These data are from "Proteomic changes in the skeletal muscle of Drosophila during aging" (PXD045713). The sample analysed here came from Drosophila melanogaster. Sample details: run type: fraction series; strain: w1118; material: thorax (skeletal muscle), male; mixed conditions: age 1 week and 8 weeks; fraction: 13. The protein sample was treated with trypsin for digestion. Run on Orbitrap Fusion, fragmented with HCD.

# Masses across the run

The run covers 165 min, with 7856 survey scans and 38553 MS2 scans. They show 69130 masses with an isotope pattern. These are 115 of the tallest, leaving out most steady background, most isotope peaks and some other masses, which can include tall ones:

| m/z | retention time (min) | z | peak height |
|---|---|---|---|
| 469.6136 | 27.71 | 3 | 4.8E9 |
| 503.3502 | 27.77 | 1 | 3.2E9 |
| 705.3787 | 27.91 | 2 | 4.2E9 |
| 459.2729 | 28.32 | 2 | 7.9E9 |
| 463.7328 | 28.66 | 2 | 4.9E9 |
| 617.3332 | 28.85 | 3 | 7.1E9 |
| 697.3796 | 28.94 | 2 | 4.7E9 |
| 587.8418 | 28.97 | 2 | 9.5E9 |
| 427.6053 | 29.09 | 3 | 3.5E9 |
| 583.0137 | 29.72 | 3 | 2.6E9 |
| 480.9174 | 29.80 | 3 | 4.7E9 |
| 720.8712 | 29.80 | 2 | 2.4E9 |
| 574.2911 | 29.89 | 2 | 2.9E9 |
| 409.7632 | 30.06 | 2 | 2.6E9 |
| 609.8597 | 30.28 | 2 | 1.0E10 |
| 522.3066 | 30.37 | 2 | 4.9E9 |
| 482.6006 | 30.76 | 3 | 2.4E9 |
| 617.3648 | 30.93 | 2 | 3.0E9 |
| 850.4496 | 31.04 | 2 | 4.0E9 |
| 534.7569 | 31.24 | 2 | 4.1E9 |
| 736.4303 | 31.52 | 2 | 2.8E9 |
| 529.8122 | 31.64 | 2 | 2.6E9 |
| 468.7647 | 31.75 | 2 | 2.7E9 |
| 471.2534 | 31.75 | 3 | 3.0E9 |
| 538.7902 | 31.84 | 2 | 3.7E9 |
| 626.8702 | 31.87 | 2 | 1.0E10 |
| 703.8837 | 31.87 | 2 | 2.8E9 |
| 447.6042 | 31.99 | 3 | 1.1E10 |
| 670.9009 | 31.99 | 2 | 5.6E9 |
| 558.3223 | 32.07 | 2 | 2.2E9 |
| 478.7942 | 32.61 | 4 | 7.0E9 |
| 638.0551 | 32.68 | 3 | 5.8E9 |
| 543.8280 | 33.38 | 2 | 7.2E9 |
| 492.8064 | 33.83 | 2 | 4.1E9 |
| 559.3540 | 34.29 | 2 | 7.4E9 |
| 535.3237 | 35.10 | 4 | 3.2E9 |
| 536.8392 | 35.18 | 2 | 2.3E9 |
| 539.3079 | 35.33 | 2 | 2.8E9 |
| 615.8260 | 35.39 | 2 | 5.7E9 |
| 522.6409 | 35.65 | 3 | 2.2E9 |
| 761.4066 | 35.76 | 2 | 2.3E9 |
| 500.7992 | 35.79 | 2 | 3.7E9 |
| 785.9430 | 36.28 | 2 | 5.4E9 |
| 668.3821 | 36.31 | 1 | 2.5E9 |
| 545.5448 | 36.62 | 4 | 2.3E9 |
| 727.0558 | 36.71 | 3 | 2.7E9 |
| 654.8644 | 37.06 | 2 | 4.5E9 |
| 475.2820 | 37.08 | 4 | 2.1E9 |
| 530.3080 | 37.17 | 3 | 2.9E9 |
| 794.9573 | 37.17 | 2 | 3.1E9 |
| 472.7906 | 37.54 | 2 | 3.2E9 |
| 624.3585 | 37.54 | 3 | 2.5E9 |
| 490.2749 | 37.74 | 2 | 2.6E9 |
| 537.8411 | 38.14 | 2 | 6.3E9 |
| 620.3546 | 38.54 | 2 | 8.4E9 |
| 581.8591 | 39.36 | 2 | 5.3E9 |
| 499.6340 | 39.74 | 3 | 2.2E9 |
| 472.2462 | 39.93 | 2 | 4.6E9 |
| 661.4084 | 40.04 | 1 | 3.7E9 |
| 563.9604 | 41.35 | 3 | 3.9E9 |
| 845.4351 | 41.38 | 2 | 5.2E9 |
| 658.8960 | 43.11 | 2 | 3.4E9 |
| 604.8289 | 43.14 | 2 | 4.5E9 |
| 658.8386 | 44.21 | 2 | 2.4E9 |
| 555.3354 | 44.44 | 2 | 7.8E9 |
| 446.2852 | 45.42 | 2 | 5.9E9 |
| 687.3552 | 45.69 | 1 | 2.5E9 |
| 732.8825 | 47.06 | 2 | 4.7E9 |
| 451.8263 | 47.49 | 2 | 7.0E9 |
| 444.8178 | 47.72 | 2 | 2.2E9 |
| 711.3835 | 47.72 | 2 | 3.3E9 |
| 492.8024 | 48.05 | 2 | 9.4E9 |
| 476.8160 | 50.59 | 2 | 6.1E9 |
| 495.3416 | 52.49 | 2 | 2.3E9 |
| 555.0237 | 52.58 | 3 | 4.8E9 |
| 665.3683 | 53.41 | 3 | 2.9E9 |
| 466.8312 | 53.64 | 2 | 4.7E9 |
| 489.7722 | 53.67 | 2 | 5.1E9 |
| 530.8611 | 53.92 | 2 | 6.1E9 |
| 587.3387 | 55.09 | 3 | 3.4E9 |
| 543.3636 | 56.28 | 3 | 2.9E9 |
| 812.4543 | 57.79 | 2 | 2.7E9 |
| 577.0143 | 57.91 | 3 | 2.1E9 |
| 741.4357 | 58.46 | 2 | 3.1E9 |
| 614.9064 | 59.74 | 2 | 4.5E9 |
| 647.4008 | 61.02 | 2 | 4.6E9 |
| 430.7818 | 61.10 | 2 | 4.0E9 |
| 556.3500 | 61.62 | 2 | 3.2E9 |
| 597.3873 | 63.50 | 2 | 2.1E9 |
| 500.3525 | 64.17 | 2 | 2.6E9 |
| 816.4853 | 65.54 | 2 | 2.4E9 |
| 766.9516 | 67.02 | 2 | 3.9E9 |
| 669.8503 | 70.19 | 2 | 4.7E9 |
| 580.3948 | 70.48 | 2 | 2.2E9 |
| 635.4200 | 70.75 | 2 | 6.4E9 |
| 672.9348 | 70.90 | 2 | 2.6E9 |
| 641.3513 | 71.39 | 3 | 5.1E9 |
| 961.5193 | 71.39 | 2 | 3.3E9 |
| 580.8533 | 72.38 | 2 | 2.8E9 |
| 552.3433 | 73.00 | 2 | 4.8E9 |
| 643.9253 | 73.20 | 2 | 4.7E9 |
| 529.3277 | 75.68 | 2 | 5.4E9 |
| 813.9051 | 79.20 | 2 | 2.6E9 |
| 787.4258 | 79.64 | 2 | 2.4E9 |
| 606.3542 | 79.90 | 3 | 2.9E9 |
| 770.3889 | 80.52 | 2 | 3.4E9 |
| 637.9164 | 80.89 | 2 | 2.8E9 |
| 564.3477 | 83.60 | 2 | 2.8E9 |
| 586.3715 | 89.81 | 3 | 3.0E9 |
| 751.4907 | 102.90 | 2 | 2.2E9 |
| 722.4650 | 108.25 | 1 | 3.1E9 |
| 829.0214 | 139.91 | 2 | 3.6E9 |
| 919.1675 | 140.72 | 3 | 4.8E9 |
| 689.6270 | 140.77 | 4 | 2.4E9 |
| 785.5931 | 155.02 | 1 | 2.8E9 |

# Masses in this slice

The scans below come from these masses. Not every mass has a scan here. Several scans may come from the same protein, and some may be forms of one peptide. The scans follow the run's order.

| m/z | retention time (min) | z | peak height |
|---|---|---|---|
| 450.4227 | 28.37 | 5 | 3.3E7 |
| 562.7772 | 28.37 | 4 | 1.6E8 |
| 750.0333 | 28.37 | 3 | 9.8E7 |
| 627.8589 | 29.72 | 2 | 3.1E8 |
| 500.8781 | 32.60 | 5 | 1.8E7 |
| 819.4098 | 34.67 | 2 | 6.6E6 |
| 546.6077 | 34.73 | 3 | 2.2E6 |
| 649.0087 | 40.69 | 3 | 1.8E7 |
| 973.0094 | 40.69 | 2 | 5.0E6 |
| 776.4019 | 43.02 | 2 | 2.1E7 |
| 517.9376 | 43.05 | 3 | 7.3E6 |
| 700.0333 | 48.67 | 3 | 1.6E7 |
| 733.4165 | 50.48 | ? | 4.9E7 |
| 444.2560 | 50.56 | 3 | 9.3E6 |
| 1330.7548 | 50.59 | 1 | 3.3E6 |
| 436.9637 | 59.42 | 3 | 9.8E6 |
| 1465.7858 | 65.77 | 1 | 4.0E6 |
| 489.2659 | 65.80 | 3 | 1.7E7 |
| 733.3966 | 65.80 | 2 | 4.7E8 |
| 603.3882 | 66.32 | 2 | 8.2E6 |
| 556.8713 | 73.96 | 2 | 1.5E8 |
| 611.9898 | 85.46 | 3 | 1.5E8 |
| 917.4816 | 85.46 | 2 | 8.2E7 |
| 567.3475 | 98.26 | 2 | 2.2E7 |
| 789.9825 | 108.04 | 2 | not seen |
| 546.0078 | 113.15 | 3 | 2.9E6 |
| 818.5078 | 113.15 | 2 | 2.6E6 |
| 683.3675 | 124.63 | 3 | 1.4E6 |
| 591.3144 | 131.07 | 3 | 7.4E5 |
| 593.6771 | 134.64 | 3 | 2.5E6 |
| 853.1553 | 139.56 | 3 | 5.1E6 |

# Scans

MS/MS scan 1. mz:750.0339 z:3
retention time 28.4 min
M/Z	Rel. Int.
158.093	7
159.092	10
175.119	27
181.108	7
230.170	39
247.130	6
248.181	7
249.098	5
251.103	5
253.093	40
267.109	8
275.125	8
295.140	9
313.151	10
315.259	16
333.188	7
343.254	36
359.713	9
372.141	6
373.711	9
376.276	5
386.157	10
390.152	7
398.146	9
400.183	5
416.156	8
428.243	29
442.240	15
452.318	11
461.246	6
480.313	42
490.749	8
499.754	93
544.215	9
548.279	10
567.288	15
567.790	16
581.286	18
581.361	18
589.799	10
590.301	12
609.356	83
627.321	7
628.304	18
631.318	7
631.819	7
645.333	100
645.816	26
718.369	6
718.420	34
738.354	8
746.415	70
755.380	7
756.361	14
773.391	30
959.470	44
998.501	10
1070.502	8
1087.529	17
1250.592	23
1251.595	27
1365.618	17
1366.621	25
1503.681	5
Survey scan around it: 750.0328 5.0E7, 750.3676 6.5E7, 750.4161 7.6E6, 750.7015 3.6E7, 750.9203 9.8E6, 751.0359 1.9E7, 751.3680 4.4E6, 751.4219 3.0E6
Annotated peaks: y1 = 175.119; y3 = 333.188; y4 = 461.246; y5 = 548.279; y6 = 645.333; y7 = 773.391; y8 = 959.470; y9 = 1087.529; y10 = 1250.592; y11 = 1365.618; b1 = 343.254; b2 = 480.313; b3 = 609.356; b4 = 746.415; b4++ = 373.711; b5++ = 442.240; b6 = 998.501; b6++ = 499.754; b7++ = 581.286; b9++ = 738.354; y1-NH3 = 158.093; y6-H2O = 627.321; y6-NH3 = 628.304; y7-H2O = 755.380; y7-NH3 = 756.361; y9-NH3 = 1070.502; b6-H2O++ = 490.749; a1 = 315.259; a2 = 452.318; a3 = 581.361; a4 = 718.420; internal HH-CO = 247.130; internal HE-H2O = 249.098; internal HD = 253.093; internal HE = 267.109; internal HH = 275.125; internal QPS-H2O = 295.140; internal QPS = 313.151; internal HHD = 390.152; internal PSQS = 400.183; internal HDY = 416.156; internal HDYQ = 544.215; W immonium = 159.092; whole tag = 230.170; y10 M+1 = 1251.595; y11 M+1 = 1366.621
Best hit: [+229.1629]-LHEHHDYQWQPSQSAR (0.99)

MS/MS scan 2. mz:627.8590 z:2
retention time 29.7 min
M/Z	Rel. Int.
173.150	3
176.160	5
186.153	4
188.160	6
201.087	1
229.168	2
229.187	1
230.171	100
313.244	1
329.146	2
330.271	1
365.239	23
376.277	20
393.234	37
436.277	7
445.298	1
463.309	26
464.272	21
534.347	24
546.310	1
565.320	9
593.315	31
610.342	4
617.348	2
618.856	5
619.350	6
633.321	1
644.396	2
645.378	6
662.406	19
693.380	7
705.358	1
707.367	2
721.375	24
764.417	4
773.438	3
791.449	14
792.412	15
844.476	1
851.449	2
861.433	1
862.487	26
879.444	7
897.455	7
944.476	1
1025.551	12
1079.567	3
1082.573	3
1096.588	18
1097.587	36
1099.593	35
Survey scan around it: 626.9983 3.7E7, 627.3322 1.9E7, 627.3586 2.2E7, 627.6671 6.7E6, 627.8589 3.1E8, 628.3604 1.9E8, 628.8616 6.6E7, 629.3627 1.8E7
Annotated peaks: y1 = 376.277; y2 = 463.309; y3 = 534.347; y4 = 662.406; y5 = 791.449; y6 = 862.487; b1 = 393.234; b2 = 464.272; b3 = 593.315; b4 = 721.375; b5 = 792.412; b6 = 879.444; y2-H2O = 445.298; y4-H2O = 644.396; y4-NH3 = 645.378; y5-H2O = 773.438; y6-H2O = 844.476; b6-H2O = 861.433; a1 = 365.239; a2 = 436.277; a3 = 565.320; a4 = 693.380; a5 = 764.417; a6 = 851.449; p-H2O++ = 618.856; p-NH3++ = 619.350; internal AE = 201.087; internal AEQ = 329.146; whole tag = 230.171
Best hit: [+229.1629]-YAEQASK[+229.1629] (0.99)

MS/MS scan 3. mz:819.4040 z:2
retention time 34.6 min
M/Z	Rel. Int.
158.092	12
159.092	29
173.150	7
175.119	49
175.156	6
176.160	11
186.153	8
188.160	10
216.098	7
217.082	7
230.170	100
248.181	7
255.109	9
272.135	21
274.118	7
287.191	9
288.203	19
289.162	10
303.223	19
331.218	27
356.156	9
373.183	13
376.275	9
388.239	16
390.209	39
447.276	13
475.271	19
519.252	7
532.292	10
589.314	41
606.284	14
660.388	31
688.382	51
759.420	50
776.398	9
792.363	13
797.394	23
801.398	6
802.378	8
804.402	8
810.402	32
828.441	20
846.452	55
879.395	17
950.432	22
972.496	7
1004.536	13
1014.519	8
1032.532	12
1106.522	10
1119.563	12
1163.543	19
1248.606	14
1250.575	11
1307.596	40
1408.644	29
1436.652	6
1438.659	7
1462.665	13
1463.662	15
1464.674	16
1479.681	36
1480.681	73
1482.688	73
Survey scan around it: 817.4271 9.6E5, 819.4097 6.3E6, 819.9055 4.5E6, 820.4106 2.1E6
Annotated peaks: y1 = 175.119; y2 = 289.162; y3 = 390.209; y4 = 519.252; y5 = 606.284; y6 = 792.363; y7 = 879.395; y8 = 950.432; y10 = 1106.522; y11 = 1163.543; y12 = 1250.575; y13 = 1307.596; b1 = 331.218; b2 = 388.239; b3 = 475.271; b4 = 532.292; b5 = 589.314; b6 = 688.382; b7 = 759.420; b8 = 846.452; b9 = 1032.532; b10 = 1119.563; b11 = 1248.606; y1-NH3 = 158.092; y2-NH3 = 272.135; y3-NH3 = 373.183; b8-H2O = 828.441; b9-H2O = 1014.519; a1 = 303.223; a3 = 447.276; a6 = 660.388; a9 = 1004.536; p-H2O++ = 810.402; internal TN = 216.098; internal SE = 217.082; internal SW = 274.118; W immonium = 159.092; whole tag = 230.170
Best hit: [+229.1629]-TGSGGVASWSETNR (0.90)

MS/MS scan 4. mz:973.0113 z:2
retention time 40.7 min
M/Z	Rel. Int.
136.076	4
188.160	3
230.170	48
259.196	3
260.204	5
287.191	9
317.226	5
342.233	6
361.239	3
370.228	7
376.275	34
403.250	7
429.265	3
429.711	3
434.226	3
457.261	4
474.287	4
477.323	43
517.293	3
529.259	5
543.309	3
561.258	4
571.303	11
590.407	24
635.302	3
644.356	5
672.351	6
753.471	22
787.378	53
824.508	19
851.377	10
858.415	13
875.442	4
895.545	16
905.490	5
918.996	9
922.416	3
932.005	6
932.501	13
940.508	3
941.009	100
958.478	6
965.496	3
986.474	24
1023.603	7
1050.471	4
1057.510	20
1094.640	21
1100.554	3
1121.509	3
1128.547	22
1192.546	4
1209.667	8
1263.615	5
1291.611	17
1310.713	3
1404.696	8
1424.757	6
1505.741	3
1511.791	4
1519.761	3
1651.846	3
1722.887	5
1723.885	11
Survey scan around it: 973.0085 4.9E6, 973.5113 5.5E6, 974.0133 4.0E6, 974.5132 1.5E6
Annotated peaks: y1 = 376.275; y2 = 477.323; y3 = 590.407; y4 = 753.471; y5 = 824.508; y6 = 895.545; y7 = 1023.603; y8 = 1094.640; y9 = 1209.667; y10 = 1310.713; y11 = 1424.757; y12 = 1511.791; b1 = 287.191; b2 = 434.226; b4 = 635.302; b6 = 851.377; b7 = 922.416; b8 = 1050.471; b9 = 1121.509; b10 = 1192.546; b2-CH4SO = 370.228; b3-CH4SO = 457.261; b4-CH4SO = 571.303; b5-CH4SO = 672.351; b6-CH4SO = 787.378; b7-CH4SO = 858.415; b8-CH4SO = 986.474; b9-CH4SO = 1057.510; b10-CH4SO = 1128.547; b11-CH4SO = 1291.611; b12-CH4SO = 1404.696; b13-CH4SO = 1505.741; a1 = 259.196; p-CH4SO++ = 941.009; Y immonium = 136.076; whole tag = 230.170
Best hit: [+229.1629]-GM[+15.9949]SNTDAQAAYITK[+229.1629] (0.99)

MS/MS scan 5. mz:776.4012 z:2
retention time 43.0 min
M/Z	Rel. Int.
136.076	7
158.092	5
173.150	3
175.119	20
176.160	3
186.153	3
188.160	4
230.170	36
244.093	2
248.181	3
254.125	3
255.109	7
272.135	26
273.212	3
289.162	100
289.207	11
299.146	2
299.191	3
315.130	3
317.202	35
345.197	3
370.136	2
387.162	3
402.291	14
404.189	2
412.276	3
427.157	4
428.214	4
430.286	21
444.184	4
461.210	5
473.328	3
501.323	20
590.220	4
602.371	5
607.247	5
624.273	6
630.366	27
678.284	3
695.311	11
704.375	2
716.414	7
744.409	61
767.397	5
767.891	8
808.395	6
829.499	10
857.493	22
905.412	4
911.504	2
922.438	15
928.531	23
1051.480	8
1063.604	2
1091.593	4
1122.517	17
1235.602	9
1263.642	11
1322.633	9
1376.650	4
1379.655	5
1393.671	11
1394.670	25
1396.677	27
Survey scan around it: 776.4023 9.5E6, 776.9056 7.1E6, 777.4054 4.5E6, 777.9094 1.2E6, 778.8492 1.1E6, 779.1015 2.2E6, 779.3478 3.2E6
Annotated peaks: y1 = 175.119; y2 = 289.162; y3 = 404.189; y4 = 461.210; y5 = 624.273; y6 = 695.311; y7 = 808.395; y8 = 922.438; y9 = 1051.480; y10 = 1122.517; y11 = 1235.602; b1 = 317.202; b2 = 430.286; b3 = 501.323; b4 = 630.366; b5 = 744.409; b6 = 857.493; b7 = 928.531; b8 = 1091.593; b10 = 1263.642; y1-NH3 = 158.092; y2-NH3 = 272.135; y3-NH3 = 387.162; y4-NH3 = 444.184; y5-NH3 = 607.247; y6-NH3 = 678.284; y8-NH3 = 905.412; b2-H2O = 412.276; b7-NH3 = 911.504; a1 = 289.207; a2 = 402.291; a3 = 473.328; a4 = 602.371; a5 = 716.414; a6 = 829.499; a8 = 1063.604; p-H2O++ = 767.397; p-NH3++ = 767.891; internal EN = 244.093; internal AEN = 315.130; internal IAEN = 428.214; Y immonium = 136.076; whole tag = 230.170
Best hit: [+229.1629]-SIAENIAYGDNR (0.99)

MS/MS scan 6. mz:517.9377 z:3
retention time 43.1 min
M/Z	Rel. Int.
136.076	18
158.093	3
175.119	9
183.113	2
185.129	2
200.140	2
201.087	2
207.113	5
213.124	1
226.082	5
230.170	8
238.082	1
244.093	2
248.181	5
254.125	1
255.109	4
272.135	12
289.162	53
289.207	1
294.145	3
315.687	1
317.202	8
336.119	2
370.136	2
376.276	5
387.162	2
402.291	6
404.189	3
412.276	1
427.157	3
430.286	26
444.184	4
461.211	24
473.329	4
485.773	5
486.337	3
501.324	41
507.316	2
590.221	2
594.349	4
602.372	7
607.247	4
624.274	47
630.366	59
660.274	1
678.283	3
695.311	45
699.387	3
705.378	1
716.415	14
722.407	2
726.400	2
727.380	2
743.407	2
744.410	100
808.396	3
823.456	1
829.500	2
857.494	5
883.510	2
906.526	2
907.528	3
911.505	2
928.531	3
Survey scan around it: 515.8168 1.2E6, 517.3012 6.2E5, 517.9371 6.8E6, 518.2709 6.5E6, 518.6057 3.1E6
The same neutral mass as scan 5, at another charge and at about the same time. Recurring here: scan 5's b7, y1, y2, y3, y4, y5, y6 and y7.
Annotated peaks: y1 = 175.119; y2 = 289.162; y3 = 404.189; y4 = 461.211; y5 = 624.274; y6 = 695.311; y7 = 808.396; b1 = 317.202; b2 = 430.286; b3 = 501.324; b4 = 630.366; b5 = 744.410; b6 = 857.494; b7 = 928.531; y1-NH3 = 158.093; y2-NH3 = 272.135; y3-NH3 = 387.162; y4-NH3 = 444.184; y5-NH3 = 607.247; y6-NH3 = 678.283; b2-H2O = 412.276; b5-H2O = 726.400; b5-NH3 = 727.380; b7-NH3 = 911.505; a1 = 289.207; a2 = 402.291; a3 = 473.329; a4 = 602.372; a5 = 716.415; a6 = 829.500; internal IA = 185.129; internal AE = 201.087; internal EN-H2O = 226.082; internal EN = 244.093; internal YGD = 336.119; Y immonium = 136.076; whole tag = 230.170
Best hit: [+229.1629]-SIAENIAYGDNR (0.99)

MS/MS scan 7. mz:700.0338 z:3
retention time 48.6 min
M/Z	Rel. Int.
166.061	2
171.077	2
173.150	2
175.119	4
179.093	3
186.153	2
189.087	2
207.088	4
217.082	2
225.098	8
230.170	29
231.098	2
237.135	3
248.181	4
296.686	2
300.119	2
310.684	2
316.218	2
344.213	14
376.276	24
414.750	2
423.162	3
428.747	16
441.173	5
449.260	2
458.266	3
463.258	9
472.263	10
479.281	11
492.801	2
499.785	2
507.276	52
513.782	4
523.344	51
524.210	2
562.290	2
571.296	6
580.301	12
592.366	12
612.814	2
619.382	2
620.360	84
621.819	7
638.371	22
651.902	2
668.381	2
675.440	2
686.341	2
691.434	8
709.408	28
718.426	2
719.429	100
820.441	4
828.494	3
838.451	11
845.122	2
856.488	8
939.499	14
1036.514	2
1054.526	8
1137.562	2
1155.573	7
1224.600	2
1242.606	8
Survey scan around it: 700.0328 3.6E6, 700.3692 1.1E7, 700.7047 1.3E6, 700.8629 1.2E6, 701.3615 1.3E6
Annotated peaks: y1 = 376.276; y2 = 523.344; y3 = 638.371; y4 = 709.408; y5 = 838.451; y6 = 939.499; y7 = 1054.526; y8 = 1155.573; y9 = 1242.606; b1 = 344.213; b2 = 507.276; b3 = 620.360; b4 = 719.429; b5 = 856.488; b5++ = 428.747; b6++ = 472.263; b8++ = 580.301; y3-H2O++ = 310.684; y5-H2O = 820.441; y7-H2O = 1036.514; y8-H2O = 1137.562; y9-H2O = 1224.600; b6-H2O++ = 463.258; b7-H2O++ = 513.782; b8-H2O++ = 571.296; b9-H2O++ = 621.819; b10-H2O++ = 686.341; a1 = 316.218; a2 = 479.281; a3 = 592.366; a4 = 691.434; a5 = 828.494; internal ST-H2O = 171.077; internal ST = 189.087; internal HS-H2O = 207.088; internal TD = 217.082; internal HS = 225.098; internal TE = 231.098; internal VH = 237.135; internal HSTD = 441.173; whole tag = 230.170
Best hit: [+229.1629]-NYIVHSTDTEADFK[+229.1629] (0.99)

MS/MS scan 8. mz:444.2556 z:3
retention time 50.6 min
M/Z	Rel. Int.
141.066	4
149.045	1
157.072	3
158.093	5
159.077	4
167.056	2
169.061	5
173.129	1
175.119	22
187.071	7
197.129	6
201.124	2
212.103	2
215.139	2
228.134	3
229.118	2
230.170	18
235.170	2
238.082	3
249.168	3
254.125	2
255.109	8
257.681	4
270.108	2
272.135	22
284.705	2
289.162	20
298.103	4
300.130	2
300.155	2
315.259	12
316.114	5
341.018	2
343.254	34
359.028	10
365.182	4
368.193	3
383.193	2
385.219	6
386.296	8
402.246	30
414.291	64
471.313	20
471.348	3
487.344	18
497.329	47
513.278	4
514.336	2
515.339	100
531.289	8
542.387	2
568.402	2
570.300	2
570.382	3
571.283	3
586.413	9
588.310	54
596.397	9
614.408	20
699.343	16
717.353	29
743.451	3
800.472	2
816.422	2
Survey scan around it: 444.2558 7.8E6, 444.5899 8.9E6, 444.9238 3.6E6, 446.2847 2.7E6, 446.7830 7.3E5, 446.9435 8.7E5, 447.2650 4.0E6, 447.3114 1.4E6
Annotated peaks: y1 = 175.119; y2 = 289.162; y3 = 402.246; y4 = 531.289; y5 = 588.310; y6 = 717.353; y7 = 816.422; b1 = 343.254; b2 = 414.291; b3 = 515.339; b4 = 614.408; b5 = 743.451; b6 = 800.472; y1-NH3 = 158.093; y2-NH3 = 272.135; y3-NH3 = 385.219; y4-H2O = 513.278; y5-H2O = 570.300; y5-NH3 = 571.283; y6-H2O = 699.343; b3-H2O = 497.329; b4-H2O = 596.397; a1 = 315.259; a2 = 386.296; a3 = 487.344; a4 = 586.413; internal EG-CO = 159.077; internal EG-H2O = 169.061; internal TV-CO = 173.129; internal EG = 187.071; internal TV = 201.124; internal IN = 228.134; internal VE = 229.118; internal EGE-H2O = 298.103; internal GEI = 300.155; internal EGE = 316.114; whole tag = 230.170
Best hit: [+229.1629]-LATVEGEINR (0.99)

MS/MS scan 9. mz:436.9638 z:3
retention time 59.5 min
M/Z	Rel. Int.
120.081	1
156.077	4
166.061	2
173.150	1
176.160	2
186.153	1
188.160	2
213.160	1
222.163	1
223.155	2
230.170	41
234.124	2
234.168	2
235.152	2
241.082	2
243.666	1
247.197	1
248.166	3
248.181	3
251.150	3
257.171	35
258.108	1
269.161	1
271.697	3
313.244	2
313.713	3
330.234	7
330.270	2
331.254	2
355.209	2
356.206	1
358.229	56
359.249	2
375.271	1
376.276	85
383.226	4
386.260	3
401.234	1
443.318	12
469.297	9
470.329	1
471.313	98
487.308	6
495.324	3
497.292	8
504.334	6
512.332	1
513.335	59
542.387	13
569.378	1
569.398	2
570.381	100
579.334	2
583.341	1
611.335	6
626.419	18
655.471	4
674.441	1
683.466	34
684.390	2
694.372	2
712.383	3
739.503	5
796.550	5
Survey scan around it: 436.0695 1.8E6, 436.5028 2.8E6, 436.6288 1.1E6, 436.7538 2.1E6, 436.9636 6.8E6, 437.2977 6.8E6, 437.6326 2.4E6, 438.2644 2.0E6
Annotated peaks: y1 = 376.276; y2 = 513.335; y2++ = 257.171; y3 = 626.419; y3++ = 313.713; y4 = 739.503; b1 = 358.229; b2 = 471.313; b3 = 570.381; b4 = 683.466; b5 = 796.550; y1-NH3 = 359.249; y2-H2O = 495.324; a1 = 330.234; a2 = 443.318; a3 = 542.387; a4 = 655.471; internal LV = 213.160; internal LH-CO = 223.155; internal LH = 251.150; whole tag = 230.170
Best hit: [+229.1629]-QLVILHK[+229.1629] (0.99)

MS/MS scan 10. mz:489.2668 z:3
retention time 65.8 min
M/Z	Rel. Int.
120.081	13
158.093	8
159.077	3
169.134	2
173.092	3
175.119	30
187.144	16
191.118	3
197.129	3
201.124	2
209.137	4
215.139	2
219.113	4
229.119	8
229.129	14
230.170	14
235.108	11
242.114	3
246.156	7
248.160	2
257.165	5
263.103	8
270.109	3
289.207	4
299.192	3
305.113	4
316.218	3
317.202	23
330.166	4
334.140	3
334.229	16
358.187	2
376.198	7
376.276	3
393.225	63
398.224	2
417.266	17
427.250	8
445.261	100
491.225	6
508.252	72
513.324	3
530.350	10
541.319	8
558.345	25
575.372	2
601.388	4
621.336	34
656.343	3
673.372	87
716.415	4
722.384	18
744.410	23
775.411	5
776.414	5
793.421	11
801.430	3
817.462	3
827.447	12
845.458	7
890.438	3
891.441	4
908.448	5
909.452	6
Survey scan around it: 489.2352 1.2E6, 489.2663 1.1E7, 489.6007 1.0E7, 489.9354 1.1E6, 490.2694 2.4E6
Annotated peaks: y1 = 175.119; y2 = 246.156; y3 = 393.225; y4 = 508.252; y5 = 621.336; y6 = 722.384; y7 = 793.421; y8 = 908.448; b1 = 317.202; b2 = 445.261; b3 = 558.345; b4 = 673.372; b5 = 744.410; b6 = 845.458; y1-NH3 = 158.093; y2-NH3 = 229.129; y3-NH3 = 376.198; y4-NH3 = 491.225; y7-H2O = 775.411; y8-H2O = 890.438; b2-H2O = 427.250; b3-NH3 = 541.319; b4-NH3 = 656.343; b6-H2O = 827.447; a1 = 289.207; a2 = 417.266; a3 = 530.350; a5 = 716.415; a6 = 817.462; internal AT = 173.092; internal TI-CO = 187.144; internal FA-CO = 191.118; internal TI-H2O = 197.129; internal LD-CO = 201.124; internal TI = 215.139; internal FA = 219.113; internal LD = 229.119; internal DF-CO = 235.108; internal DF = 263.103; internal TID = 330.166; internal DFA = 334.140; F immonium = 120.081; whole tag = 230.170; y8 M+1 = 909.452
Best hit: [+229.1629]-SQLDATIDFAR (0.99)

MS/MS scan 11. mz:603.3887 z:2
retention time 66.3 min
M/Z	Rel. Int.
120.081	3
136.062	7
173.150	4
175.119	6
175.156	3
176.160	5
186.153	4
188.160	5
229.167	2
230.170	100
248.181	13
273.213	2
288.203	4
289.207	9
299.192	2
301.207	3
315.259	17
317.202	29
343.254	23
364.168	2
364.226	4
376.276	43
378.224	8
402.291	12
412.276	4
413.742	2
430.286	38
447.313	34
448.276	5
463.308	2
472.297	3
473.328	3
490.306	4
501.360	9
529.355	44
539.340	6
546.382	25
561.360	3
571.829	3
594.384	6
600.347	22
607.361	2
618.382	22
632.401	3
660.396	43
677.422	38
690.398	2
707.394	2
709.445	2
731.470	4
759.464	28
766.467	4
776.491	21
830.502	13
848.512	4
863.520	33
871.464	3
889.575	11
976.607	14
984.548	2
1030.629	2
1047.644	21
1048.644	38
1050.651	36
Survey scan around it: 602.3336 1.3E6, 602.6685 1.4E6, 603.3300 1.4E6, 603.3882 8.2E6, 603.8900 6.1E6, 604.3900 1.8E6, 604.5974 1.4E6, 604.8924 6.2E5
Annotated peaks: y1 = 376.276; y2 = 447.313; y3 = 546.382; y4 = 677.422; y5 = 776.491; y6 = 889.575; b1 = 317.202; b2 = 430.286; b3 = 529.355; b4 = 660.396; b5 = 759.464; b6 = 830.502; b2-H2O = 412.276; a1 = 289.207; a2 = 402.291; a3 = 501.360; a4 = 632.401; a5 = 731.470; p-H2O++ = 594.384; whole tag = 230.170
Best hit: [+229.1629]-SLVMVAK[+229.1629] (0.99)

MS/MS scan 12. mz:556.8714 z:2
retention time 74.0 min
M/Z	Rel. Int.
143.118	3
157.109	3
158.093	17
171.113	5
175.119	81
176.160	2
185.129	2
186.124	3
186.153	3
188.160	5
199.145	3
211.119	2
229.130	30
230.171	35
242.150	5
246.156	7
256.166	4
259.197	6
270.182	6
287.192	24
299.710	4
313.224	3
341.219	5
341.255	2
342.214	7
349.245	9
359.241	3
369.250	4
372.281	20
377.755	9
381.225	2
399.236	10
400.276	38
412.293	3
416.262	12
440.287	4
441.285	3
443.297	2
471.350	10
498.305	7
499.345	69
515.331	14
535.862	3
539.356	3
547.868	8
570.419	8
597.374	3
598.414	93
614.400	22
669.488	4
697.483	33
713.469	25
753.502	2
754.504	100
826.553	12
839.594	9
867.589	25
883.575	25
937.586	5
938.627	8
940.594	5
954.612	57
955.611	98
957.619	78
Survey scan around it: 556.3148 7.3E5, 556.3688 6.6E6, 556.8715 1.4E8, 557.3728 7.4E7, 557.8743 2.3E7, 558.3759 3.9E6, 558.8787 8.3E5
Annotated peaks: y1 = 175.119; y2 = 246.156; y3 = 359.241; y4 = 416.262; y5 = 515.331; y6 = 614.400; y7 = 713.469; y8 = 826.553; b1 = 287.192; b2 = 400.276; b3 = 499.345; b4 = 598.414; b5 = 697.483; b6 = 754.504; b7 = 867.589; b8 = 938.627; y1-H2O = 157.109; y1-NH3 = 158.093; y2-NH3 = 229.130; y3-NH3 = 342.214; y4-NH3 = 399.236; y5-NH3 = 498.305; y6-NH3 = 597.374; a1 = 259.197; a2 = 372.281; a3 = 471.350; a4 = 570.419; a5 = 669.488; a7 = 839.594; p-H2O++ = 547.868; internal GL-CO = 143.118; internal GL = 171.113; internal LA = 185.129; internal VV = 199.145; internal GLA = 242.150; internal VVG = 256.166; internal VGL = 270.182; internal VGLA = 341.219; internal VVGL = 369.250; whole tag = 230.171
Best hit: [+229.1629]-GLVVVGLAR (0.99)

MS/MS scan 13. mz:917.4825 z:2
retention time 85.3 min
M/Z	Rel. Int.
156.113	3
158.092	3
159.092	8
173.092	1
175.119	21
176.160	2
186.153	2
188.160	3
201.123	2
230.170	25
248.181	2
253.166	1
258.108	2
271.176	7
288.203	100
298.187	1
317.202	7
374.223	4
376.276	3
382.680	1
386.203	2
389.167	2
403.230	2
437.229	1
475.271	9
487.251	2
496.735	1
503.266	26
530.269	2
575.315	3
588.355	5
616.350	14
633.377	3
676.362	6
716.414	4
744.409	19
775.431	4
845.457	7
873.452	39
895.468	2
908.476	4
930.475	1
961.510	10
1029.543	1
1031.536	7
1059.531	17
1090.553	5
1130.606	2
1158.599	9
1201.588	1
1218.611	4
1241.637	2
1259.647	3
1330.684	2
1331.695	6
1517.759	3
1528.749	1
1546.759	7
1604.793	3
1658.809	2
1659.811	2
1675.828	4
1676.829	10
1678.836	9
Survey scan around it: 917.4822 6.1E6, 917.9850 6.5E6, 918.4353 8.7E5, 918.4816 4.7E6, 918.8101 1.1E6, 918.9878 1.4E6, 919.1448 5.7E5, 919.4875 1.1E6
Annotated peaks: y1 = 175.119; y2 = 288.203; y3 = 403.230; y5 = 575.315; y6 = 676.362; y7 = 775.431; y8 = 961.510; y9 = 1090.553; y10 = 1218.611; y11 = 1331.695; y13 = 1517.759; b1 = 317.202; b2 = 374.223; b3 = 503.266; b4 = 616.350; b5 = 744.409; b6 = 873.452; b7 = 1059.531; b8 = 1158.599; b9 = 1259.647; b10 = 1330.684; b12 = 1546.759; y1-NH3 = 158.092; y2-NH3 = 271.176; y3-NH3 = 386.203; y4-NH3 = 487.251; y10-NH3 = 1201.588; b9-H2O = 1241.637; b12-H2O = 1528.749; a3 = 475.271; a4 = 588.355; a5 = 716.414; a6 = 845.457; a7 = 1031.536; a8 = 1130.606; p-H2O++ = 908.476; internal TA = 173.092; internal VT = 201.123; internal QE = 258.108; internal TATD = 389.167; W immonium = 159.092; whole tag = 230.170
Best hit: [+229.1629]-SGELQEWVTATDIR (0.99)

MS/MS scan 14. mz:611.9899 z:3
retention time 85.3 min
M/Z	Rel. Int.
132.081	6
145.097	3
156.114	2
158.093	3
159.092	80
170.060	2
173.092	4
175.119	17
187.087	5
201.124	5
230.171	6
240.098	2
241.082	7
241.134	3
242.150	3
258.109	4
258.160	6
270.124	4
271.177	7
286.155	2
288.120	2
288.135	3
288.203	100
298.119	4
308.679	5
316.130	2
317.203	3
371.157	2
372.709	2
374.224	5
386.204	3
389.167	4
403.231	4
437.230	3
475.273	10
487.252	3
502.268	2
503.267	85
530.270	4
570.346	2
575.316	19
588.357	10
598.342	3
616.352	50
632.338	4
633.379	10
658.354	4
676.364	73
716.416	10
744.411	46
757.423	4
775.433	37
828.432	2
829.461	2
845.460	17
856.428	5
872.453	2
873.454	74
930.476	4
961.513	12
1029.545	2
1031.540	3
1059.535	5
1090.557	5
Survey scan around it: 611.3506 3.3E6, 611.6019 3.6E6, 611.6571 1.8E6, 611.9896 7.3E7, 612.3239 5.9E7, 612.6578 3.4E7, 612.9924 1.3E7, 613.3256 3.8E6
Same neutral mass as scan 13, in a different charge state and at about the same time. The peaks in common include scan 13's y1, y2, y3, y5, y6, y7, y8 and y9.
Annotated peaks: y1 = 175.119; y2 = 288.203; y3 = 403.231; y5 = 575.316; y6 = 676.364; y7 = 775.433; y8 = 961.513; y9 = 1090.557; b1 = 317.203; b2 = 374.224; b3 = 503.267; b4 = 616.352; b5 = 744.411; b6 = 873.454; b7 = 1059.535; y1-NH3 = 158.093; y2-NH3 = 271.177; y3-NH3 = 386.204; y4-NH3 = 487.252; y6-H2O = 658.354; y7-H2O = 757.423; b4-H2O = 598.342; b6-NH3 = 856.428; a3 = 475.273; a4 = 588.357; a5 = 716.416; a6 = 845.460; a7 = 1031.540; internal TA-CO = 145.097; internal TA = 173.092; internal VT = 201.124; internal QE-H2O = 240.098; internal LQ = 242.150; internal QE = 258.109; internal WV-CO = 258.160; internal WV = 286.155; internal ATD = 288.120; internal EW-CO = 288.135; internal EW-H2O = 298.119; internal EW = 316.130; internal TATD = 389.167; W immonium = 159.092; whole tag = 230.171
Best hit: [+229.1629]-SGELQEWVTATDIR (0.99)

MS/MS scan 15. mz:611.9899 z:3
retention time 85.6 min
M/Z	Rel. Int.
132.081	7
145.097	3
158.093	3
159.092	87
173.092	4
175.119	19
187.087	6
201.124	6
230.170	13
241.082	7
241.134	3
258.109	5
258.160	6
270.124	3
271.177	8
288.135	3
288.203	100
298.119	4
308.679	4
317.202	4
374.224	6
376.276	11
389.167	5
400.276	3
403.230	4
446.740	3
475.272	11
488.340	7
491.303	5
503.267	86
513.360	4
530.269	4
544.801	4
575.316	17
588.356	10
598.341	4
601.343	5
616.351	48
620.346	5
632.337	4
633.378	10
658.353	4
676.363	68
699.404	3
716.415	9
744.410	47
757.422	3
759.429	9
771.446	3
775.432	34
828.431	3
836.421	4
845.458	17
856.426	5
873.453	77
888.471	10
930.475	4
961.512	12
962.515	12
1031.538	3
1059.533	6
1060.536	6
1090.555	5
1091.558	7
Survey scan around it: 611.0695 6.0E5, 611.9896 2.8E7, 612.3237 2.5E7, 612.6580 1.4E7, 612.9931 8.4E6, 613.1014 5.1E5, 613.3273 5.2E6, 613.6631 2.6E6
Same precursor as scan 14 and at about the same time. Shared peaks include scan 14's y1, y2, y3, y5, y6, y7, y8 and y9.
Annotated peaks: y1 = 175.119; y2 = 288.203; y3 = 403.230; y5 = 575.316; y6 = 676.363; y7 = 775.432; y8 = 961.512; y9 = 1090.555; b1 = 317.202; b2 = 374.224; b3 = 503.267; b4 = 616.351; b5 = 744.410; b6 = 873.453; b7 = 1059.533; y1-NH3 = 158.093; y2-NH3 = 271.177; y6-H2O = 658.353; y7-H2O = 757.422; b4-H2O = 598.341; b6-NH3 = 856.426; a3 = 475.272; a4 = 588.356; a5 = 716.415; a6 = 845.458; a7 = 1031.538; internal TA-CO = 145.097; internal TA = 173.092; internal VT = 201.124; internal QE = 258.109; internal TATD = 389.167; W immonium = 159.092; whole tag = 230.170; y8 M+1 = 962.515; b7 M+1 = 1060.536; y9 M+1 = 1091.558
Best hit: [+229.1629]-SGELQEWVTATDIR (0.99)

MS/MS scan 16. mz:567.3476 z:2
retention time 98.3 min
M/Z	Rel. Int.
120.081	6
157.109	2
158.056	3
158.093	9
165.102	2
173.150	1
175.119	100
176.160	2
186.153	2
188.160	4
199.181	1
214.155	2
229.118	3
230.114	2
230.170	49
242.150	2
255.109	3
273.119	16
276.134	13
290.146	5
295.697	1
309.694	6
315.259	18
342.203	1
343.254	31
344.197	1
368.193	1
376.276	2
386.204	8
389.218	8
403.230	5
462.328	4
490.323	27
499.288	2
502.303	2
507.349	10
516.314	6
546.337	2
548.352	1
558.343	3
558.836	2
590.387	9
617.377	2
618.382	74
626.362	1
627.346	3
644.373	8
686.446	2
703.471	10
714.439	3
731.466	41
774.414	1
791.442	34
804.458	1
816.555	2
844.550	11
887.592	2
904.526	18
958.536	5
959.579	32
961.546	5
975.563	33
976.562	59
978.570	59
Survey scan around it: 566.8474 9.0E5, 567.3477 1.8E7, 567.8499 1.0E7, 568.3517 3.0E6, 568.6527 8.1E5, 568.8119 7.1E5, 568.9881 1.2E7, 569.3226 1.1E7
Annotated peaks: y1 = 175.119; y2 = 290.146; y3 = 403.230; y4 = 516.314; y5 = 644.373; y6 = 791.442; b1 = 343.254; b2 = 490.323; b3 = 618.382; b4 = 731.466; b5 = 844.550; b6 = 959.579; y1-H2O = 157.109; y1-NH3 = 158.093; y2-NH3 = 273.119; y3-NH3 = 386.204; y4-NH3 = 499.288; y5-H2O = 626.362; y5-NH3 = 627.346; y6-NH3 = 774.414; b4-NH3 = 714.439; a1 = 315.259; a2 = 462.328; a3 = 590.387; a4 = 703.471; a5 = 816.555; p-H2O++ = 558.343; p-NH3++ = 558.836; internal QI-CO = 214.155; internal LD = 229.118; internal QI = 242.150; internal FQ = 276.134; internal ILD = 342.203; internal FQI = 389.218; internal FQIL = 502.303; F immonium = 120.081; whole tag = 230.170
Best hit: [+229.1629]-LFQILDR (0.99)

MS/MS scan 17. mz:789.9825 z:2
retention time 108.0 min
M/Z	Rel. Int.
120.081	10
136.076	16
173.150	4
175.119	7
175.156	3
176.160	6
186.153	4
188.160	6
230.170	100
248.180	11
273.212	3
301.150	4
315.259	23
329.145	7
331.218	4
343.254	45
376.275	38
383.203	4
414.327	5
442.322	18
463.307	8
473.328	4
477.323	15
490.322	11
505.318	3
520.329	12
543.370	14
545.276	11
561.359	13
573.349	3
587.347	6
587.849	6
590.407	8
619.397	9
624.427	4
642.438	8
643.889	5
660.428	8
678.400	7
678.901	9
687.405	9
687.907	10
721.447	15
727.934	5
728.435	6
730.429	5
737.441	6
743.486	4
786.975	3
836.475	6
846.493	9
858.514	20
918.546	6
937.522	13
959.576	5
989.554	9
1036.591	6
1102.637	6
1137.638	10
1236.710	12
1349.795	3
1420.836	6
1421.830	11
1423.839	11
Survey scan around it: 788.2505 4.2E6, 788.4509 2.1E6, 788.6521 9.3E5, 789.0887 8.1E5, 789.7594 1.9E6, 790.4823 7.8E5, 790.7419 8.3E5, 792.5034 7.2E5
Annotated peaks: y1 = 376.275; y2 = 477.323; y3 = 590.407; y4 = 721.447; y5 = 836.475; y6 = 937.522; y7 = 1036.591; y8 = 1137.638; y9 = 1236.710; b1 = 343.254; b2 = 442.322; b3 = 543.370; b4 = 642.438; b5 = 743.486; b6 = 858.514; b7 = 989.554; b8 = 1102.637; b4-H2O = 624.427; a1 = 315.259; a2 = 414.327; whole tag = 230.170
Best hit: [+229.1629]-LVTVTDMLTK[+229.1629] (0.99)

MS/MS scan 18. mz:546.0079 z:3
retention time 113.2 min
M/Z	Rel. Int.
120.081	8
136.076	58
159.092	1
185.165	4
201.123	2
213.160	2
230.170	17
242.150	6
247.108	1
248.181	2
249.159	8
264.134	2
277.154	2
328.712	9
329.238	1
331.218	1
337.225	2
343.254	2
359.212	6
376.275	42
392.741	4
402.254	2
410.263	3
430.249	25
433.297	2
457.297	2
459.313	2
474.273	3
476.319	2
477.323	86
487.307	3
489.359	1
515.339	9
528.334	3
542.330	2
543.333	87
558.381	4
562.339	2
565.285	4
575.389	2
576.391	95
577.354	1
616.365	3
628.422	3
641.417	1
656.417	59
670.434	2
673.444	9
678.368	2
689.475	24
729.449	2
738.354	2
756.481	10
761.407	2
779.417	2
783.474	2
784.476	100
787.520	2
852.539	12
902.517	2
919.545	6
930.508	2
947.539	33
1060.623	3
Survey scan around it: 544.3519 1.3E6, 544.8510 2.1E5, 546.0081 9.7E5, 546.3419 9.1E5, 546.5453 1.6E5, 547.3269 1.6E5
Annotated peaks: y1 = 376.275; y2 = 477.323; y3 = 576.391; y4 = 689.475; y5 = 852.539; b1 = 359.212; b2 = 430.249; b3 = 543.333; b4 = 656.417; b5 = 784.476; b6 = 947.539; b7 = 1060.623; y2-H2O = 459.313; y3-H2O = 558.381; b6-NH3 = 930.508; a1 = 331.218; a2 = 402.254; a3 = 515.339; a4 = 628.422; a5 = 756.481; a6 = 919.545; internal IV-CO = 185.165; internal VT = 201.123; internal IV = 213.160; internal LQ = 242.150; internal YI-CO = 249.159; internal YI = 277.154; Y immonium = 136.076; whole tag = 230.170
Best hit: [+229.1629]-EAILQYIVTK[+229.1629] (0.99)

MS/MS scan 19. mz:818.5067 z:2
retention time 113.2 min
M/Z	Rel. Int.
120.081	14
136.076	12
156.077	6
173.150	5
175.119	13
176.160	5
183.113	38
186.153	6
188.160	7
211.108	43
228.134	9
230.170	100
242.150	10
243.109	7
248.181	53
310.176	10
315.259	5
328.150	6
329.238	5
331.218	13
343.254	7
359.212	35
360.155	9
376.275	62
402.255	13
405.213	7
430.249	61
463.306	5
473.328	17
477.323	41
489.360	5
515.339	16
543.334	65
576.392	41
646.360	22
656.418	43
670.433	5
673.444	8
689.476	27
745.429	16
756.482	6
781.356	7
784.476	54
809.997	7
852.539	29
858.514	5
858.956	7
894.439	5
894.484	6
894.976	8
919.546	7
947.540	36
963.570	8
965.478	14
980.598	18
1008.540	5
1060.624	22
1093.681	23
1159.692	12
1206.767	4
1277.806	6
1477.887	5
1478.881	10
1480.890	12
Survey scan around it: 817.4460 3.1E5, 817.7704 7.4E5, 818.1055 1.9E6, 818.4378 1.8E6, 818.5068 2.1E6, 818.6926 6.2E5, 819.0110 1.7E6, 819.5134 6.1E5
Same neutral mass as scan 18, at another charge and at about the same time. The peaks in common include that scan's b5, b6, b7, y1, y2, y3, y4 and y5.
Annotated peaks: y1 = 376.275; y2 = 477.323; y3 = 576.392; y4 = 689.476; y5 = 852.539; y6 = 980.598; y7 = 1093.681; y8 = 1206.767; y9 = 1277.806; b1 = 359.212; b2 = 430.249; b3 = 543.334; b4 = 656.418; b5 = 784.476; b6 = 947.540; b7 = 1060.624; b8 = 1159.692; y6-NH3 = 963.570; a1 = 331.218; a2 = 402.255; a3 = 515.339; a5 = 756.482; a6 = 919.546; p-NH3++ = 809.997; internal LQ = 242.150; internal LQY = 405.213; Y immonium = 136.076; whole tag = 230.170
Best hit: [+229.1629]-EAILQYIVTK[+229.1629] (0.99)

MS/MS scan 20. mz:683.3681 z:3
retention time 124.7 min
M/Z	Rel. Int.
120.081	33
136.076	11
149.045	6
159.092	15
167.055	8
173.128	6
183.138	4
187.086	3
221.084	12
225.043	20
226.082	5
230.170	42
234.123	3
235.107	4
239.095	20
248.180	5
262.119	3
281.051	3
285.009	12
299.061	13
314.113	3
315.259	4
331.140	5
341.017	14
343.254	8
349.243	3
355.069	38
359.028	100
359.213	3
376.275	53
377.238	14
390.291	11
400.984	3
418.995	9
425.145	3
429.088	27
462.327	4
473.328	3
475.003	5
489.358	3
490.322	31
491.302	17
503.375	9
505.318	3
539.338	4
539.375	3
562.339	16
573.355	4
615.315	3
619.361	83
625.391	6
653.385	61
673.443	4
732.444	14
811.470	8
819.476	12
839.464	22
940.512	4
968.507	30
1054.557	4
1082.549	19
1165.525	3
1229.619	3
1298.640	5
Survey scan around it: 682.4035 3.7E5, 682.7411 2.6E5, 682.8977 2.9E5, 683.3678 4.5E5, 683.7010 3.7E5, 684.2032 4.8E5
Annotated peaks: y1 = 376.275; y2 = 491.302; y3 = 562.339; y4 = 619.361; y5 = 732.444; y6 = 819.476; b1 = 377.238; b2 = 490.322; b3 = 653.385; b4 = 839.464; b5 = 968.507; b6 = 1082.549; b7 = 1229.619; b8-H2O = 1298.640; a1 = 349.243; a2 = 462.327; a3 = 625.391; a4 = 811.470; a5 = 940.512; a6 = 1054.557; internal NF-CO = 234.123; internal FS = 235.107; internal NF = 262.119; F immonium = 120.081; Y immonium = 136.076; W immonium = 159.092; whole tag = 230.170
Best hit: [+229.1629]-FIYWENFSIGADK[+229.1629] (0.99)

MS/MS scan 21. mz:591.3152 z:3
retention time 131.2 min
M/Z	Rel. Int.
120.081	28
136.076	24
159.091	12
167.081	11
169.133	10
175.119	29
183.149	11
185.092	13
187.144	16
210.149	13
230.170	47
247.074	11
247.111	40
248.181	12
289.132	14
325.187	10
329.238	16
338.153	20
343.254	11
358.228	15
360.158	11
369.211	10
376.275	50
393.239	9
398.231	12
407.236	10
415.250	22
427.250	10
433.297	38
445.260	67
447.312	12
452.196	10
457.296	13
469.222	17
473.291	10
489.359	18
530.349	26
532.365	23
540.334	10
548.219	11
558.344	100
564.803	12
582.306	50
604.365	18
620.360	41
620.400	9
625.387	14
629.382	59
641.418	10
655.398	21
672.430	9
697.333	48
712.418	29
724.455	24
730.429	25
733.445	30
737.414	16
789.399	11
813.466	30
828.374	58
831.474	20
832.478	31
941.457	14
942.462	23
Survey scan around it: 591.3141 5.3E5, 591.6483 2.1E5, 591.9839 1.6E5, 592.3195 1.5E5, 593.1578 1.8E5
Annotated peaks: y1 = 175.119; y3 = 469.222; y4 = 582.306; y5 = 697.333; y6 = 828.374; y7 = 941.457; b2 = 358.228; b3 = 445.260; b4 = 558.344; b5 = 629.382; b6 = 730.429; b7 = 831.474; y2-NH3 = 289.132; y3-NH3 = 452.196; b3-H2O = 427.250; b4-H2O = 540.334; b6-H2O = 712.418; b7-H2O = 813.466; a4 = 530.349; internal MD = 247.074; internal LMD = 360.158; Y immonium = 136.076; whole tag = 230.170
Best hit: [+229.1629]-GASLATTLMDLYMR (0.99)

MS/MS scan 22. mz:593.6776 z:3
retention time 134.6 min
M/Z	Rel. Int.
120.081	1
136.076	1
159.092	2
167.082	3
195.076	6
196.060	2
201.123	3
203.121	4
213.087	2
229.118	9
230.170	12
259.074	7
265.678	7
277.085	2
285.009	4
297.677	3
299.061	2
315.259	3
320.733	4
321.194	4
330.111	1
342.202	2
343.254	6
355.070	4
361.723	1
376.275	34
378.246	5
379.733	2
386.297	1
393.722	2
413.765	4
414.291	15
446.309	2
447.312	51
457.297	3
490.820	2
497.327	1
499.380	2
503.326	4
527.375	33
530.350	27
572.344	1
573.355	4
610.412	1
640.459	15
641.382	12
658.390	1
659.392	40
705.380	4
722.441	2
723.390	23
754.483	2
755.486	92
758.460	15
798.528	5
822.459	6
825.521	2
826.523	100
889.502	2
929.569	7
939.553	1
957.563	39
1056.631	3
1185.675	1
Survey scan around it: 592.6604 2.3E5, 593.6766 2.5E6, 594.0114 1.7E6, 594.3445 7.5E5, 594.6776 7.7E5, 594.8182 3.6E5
Annotated peaks: y1 = 376.275; y2 = 447.312; y3++ = 297.677; y4 = 723.390; y5 = 822.459; b1 = 343.254; b2 = 414.291; b3 = 527.375; b4 = 640.459; b5 = 755.486; b6 = 826.523; b7 = 957.563; b8 = 1056.631; b9 = 1185.675; y3-CH4SO = 530.350; y3-CH4SO++ = 265.678; y4-CH4SO = 659.392; y4-H2O = 705.380; y5-CH4SO = 758.460; y6-CH4SO = 889.502; b7-H2O = 939.553; a1 = 315.259; a2 = 386.297; a3 = 499.380; a6 = 798.528; a7 = 929.569; p-CH4SO+++ = 572.344; internal LD-CO = 201.123; internal LD = 229.118; internal EM[+15.9949]-H2O = 259.074; internal EM[+15.9949] = 277.085; internal LLD = 342.202; whole tag = 230.170
Best hit: [+229.1629]-LALLDAMVEM[+15.9949]AK[+229.1629] (0.99)

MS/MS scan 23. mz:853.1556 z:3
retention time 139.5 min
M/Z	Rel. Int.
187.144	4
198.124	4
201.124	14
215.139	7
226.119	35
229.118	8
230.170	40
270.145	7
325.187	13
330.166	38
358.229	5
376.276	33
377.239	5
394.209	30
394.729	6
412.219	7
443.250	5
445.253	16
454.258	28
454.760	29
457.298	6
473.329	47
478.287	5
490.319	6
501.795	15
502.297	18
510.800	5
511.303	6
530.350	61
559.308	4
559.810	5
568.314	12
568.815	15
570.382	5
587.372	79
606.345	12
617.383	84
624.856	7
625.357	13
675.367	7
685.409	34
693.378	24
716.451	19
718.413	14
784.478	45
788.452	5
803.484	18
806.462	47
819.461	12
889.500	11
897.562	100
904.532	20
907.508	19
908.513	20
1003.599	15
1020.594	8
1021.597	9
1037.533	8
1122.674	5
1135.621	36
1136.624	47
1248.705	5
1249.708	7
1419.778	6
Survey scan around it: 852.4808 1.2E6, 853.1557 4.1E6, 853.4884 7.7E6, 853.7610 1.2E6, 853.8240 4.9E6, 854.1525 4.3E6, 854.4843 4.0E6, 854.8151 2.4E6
Annotated peaks: y1 = 376.276; y2 = 490.319; y3 = 587.372; y4 = 718.413; y5 = 819.461; y7 = 1037.533; b1 = 358.229; b2 = 457.298; b3 = 570.382; b4 = 685.409; b5 = 784.478; b6 = 897.562; b8 = 1122.674; internal PQV = 325.187; internal PQVS = 412.219; whole tag = 230.170
Best hit: [+229.1629]-QVLDVLPQVSVISMTMPNK[+229.1629] (0.99)

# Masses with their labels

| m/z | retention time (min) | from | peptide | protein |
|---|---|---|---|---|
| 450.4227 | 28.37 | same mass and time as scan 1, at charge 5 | [+229.1629]-LHEHHDYQWQPSQSAR | LanB2 |
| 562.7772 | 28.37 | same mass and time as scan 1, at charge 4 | [+229.1629]-LHEHHDYQWQPSQSAR | LanB2 |
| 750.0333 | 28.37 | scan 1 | [+229.1629]-LHEHHDYQWQPSQSAR | LanB2 |
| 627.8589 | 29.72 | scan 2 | [+229.1629]-YAEQASK[+229.1629] | LanB2 |
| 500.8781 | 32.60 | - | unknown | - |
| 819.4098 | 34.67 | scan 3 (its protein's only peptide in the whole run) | [+229.1629]-TGSGGVASWSETNR | Sf3a2 (rests on one peptide) |
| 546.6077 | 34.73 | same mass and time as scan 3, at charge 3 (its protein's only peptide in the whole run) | [+229.1629]-TGSGGVASWSETNR | Sf3a2 (rests on one peptide) |
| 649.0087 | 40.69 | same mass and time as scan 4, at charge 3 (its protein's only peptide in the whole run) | [+229.1629]-GM[+15.9949]SNTDAQAAYITK[+229.1629] | Acbp1 (rests on one peptide) |
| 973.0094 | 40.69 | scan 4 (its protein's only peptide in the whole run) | [+229.1629]-GM[+15.9949]SNTDAQAAYITK[+229.1629] | Acbp1 (rests on one peptide) |
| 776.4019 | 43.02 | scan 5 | [+229.1629]-SIAENIAYGDNR | Mdr65 |
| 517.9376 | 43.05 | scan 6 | [+229.1629]-SIAENIAYGDNR | Mdr65 |
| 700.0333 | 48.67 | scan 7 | [+229.1629]-NYIVHSTDTEADFK[+229.1629] | Cyp4g1 |
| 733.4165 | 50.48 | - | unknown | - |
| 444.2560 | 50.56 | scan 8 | [+229.1629]-LATVEGEINR | LanB2 |
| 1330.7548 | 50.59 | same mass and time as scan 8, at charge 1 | [+229.1629]-LATVEGEINR | LanB2 |
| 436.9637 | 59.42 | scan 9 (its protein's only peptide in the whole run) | [+229.1629]-QLVILHK[+229.1629] | mbc (rests on one peptide) |
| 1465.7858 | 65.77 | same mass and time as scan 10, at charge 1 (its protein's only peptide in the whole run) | [+229.1629]-SQLDATIDFAR | Gip (rests on one peptide) |
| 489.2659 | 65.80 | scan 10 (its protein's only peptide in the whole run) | [+229.1629]-SQLDATIDFAR | Gip (rests on one peptide) |
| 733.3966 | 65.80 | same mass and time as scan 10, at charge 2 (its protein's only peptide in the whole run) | [+229.1629]-SQLDATIDFAR | Gip (rests on one peptide) |
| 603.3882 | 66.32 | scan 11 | [+229.1629]-SLVMVAK[+229.1629] | vap |
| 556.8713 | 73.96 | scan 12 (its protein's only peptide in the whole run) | [+229.1629]-GLVVVGLAR | RH17287p (Q9VYU9) (rests on one peptide) |
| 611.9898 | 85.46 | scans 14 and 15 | [+229.1629]-SGELQEWVTATDIR | LanB2 |
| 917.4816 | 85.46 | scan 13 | [+229.1629]-SGELQEWVTATDIR | LanB2 |
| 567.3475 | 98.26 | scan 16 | [+229.1629]-LFQILDR | Mdr65 |
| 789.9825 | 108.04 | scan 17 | [+229.1629]-LVTVTDMLTK[+229.1629] | vap |
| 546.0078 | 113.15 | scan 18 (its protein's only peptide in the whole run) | [+229.1629]-EAILQYIVTK[+229.1629] | CG6179 (rests on one peptide) |
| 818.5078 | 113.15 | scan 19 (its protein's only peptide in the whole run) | [+229.1629]-EAILQYIVTK[+229.1629] | CG6179 (rests on one peptide) |
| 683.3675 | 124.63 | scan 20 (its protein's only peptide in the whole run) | [+229.1629]-FIYWENFSIGADK[+229.1629] | cDIP (rests on one peptide) |
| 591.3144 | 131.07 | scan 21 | [+229.1629]-GASLATTLMDLYMR | vap |
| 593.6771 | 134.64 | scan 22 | [+229.1629]-LALLDAMVEM[+15.9949]AK[+229.1629] | Cyp4g1 |
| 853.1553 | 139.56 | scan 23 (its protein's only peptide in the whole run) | [+229.1629]-QVLDVLPQVSVISMTMPNK[+229.1629] | Uro (rests on one peptide) |

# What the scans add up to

- Scans 1, 2, 8, 13, 14 and 15: 4 peptides of Laminin subunit gamma-1 (LanB2, P15215). These scans cover residues 250-263, 646-661, 1463-1469 and 1573-1582 of its 1639 residues.
- Scans 5, 6 and 16: 2 peptides of Multidrug resistance protein homolog 65 (Mdr65, Q00748). These scans cover residues 1028-1034 and 1151-1162 of its 1302 residues.
- Scans 7 and 22: 2 peptides of Cytochrome P450 4g1 (Cyp4g1, Q9V3S0). These scans cover residues 324-335 and 517-530 of its 556 residues.
- Scans 11, 17 and 21: 3 peptides of GH13542p (vap, Q8IR23). These scans cover residues 696-709, 835-841 and 935-944 of its 954 residues.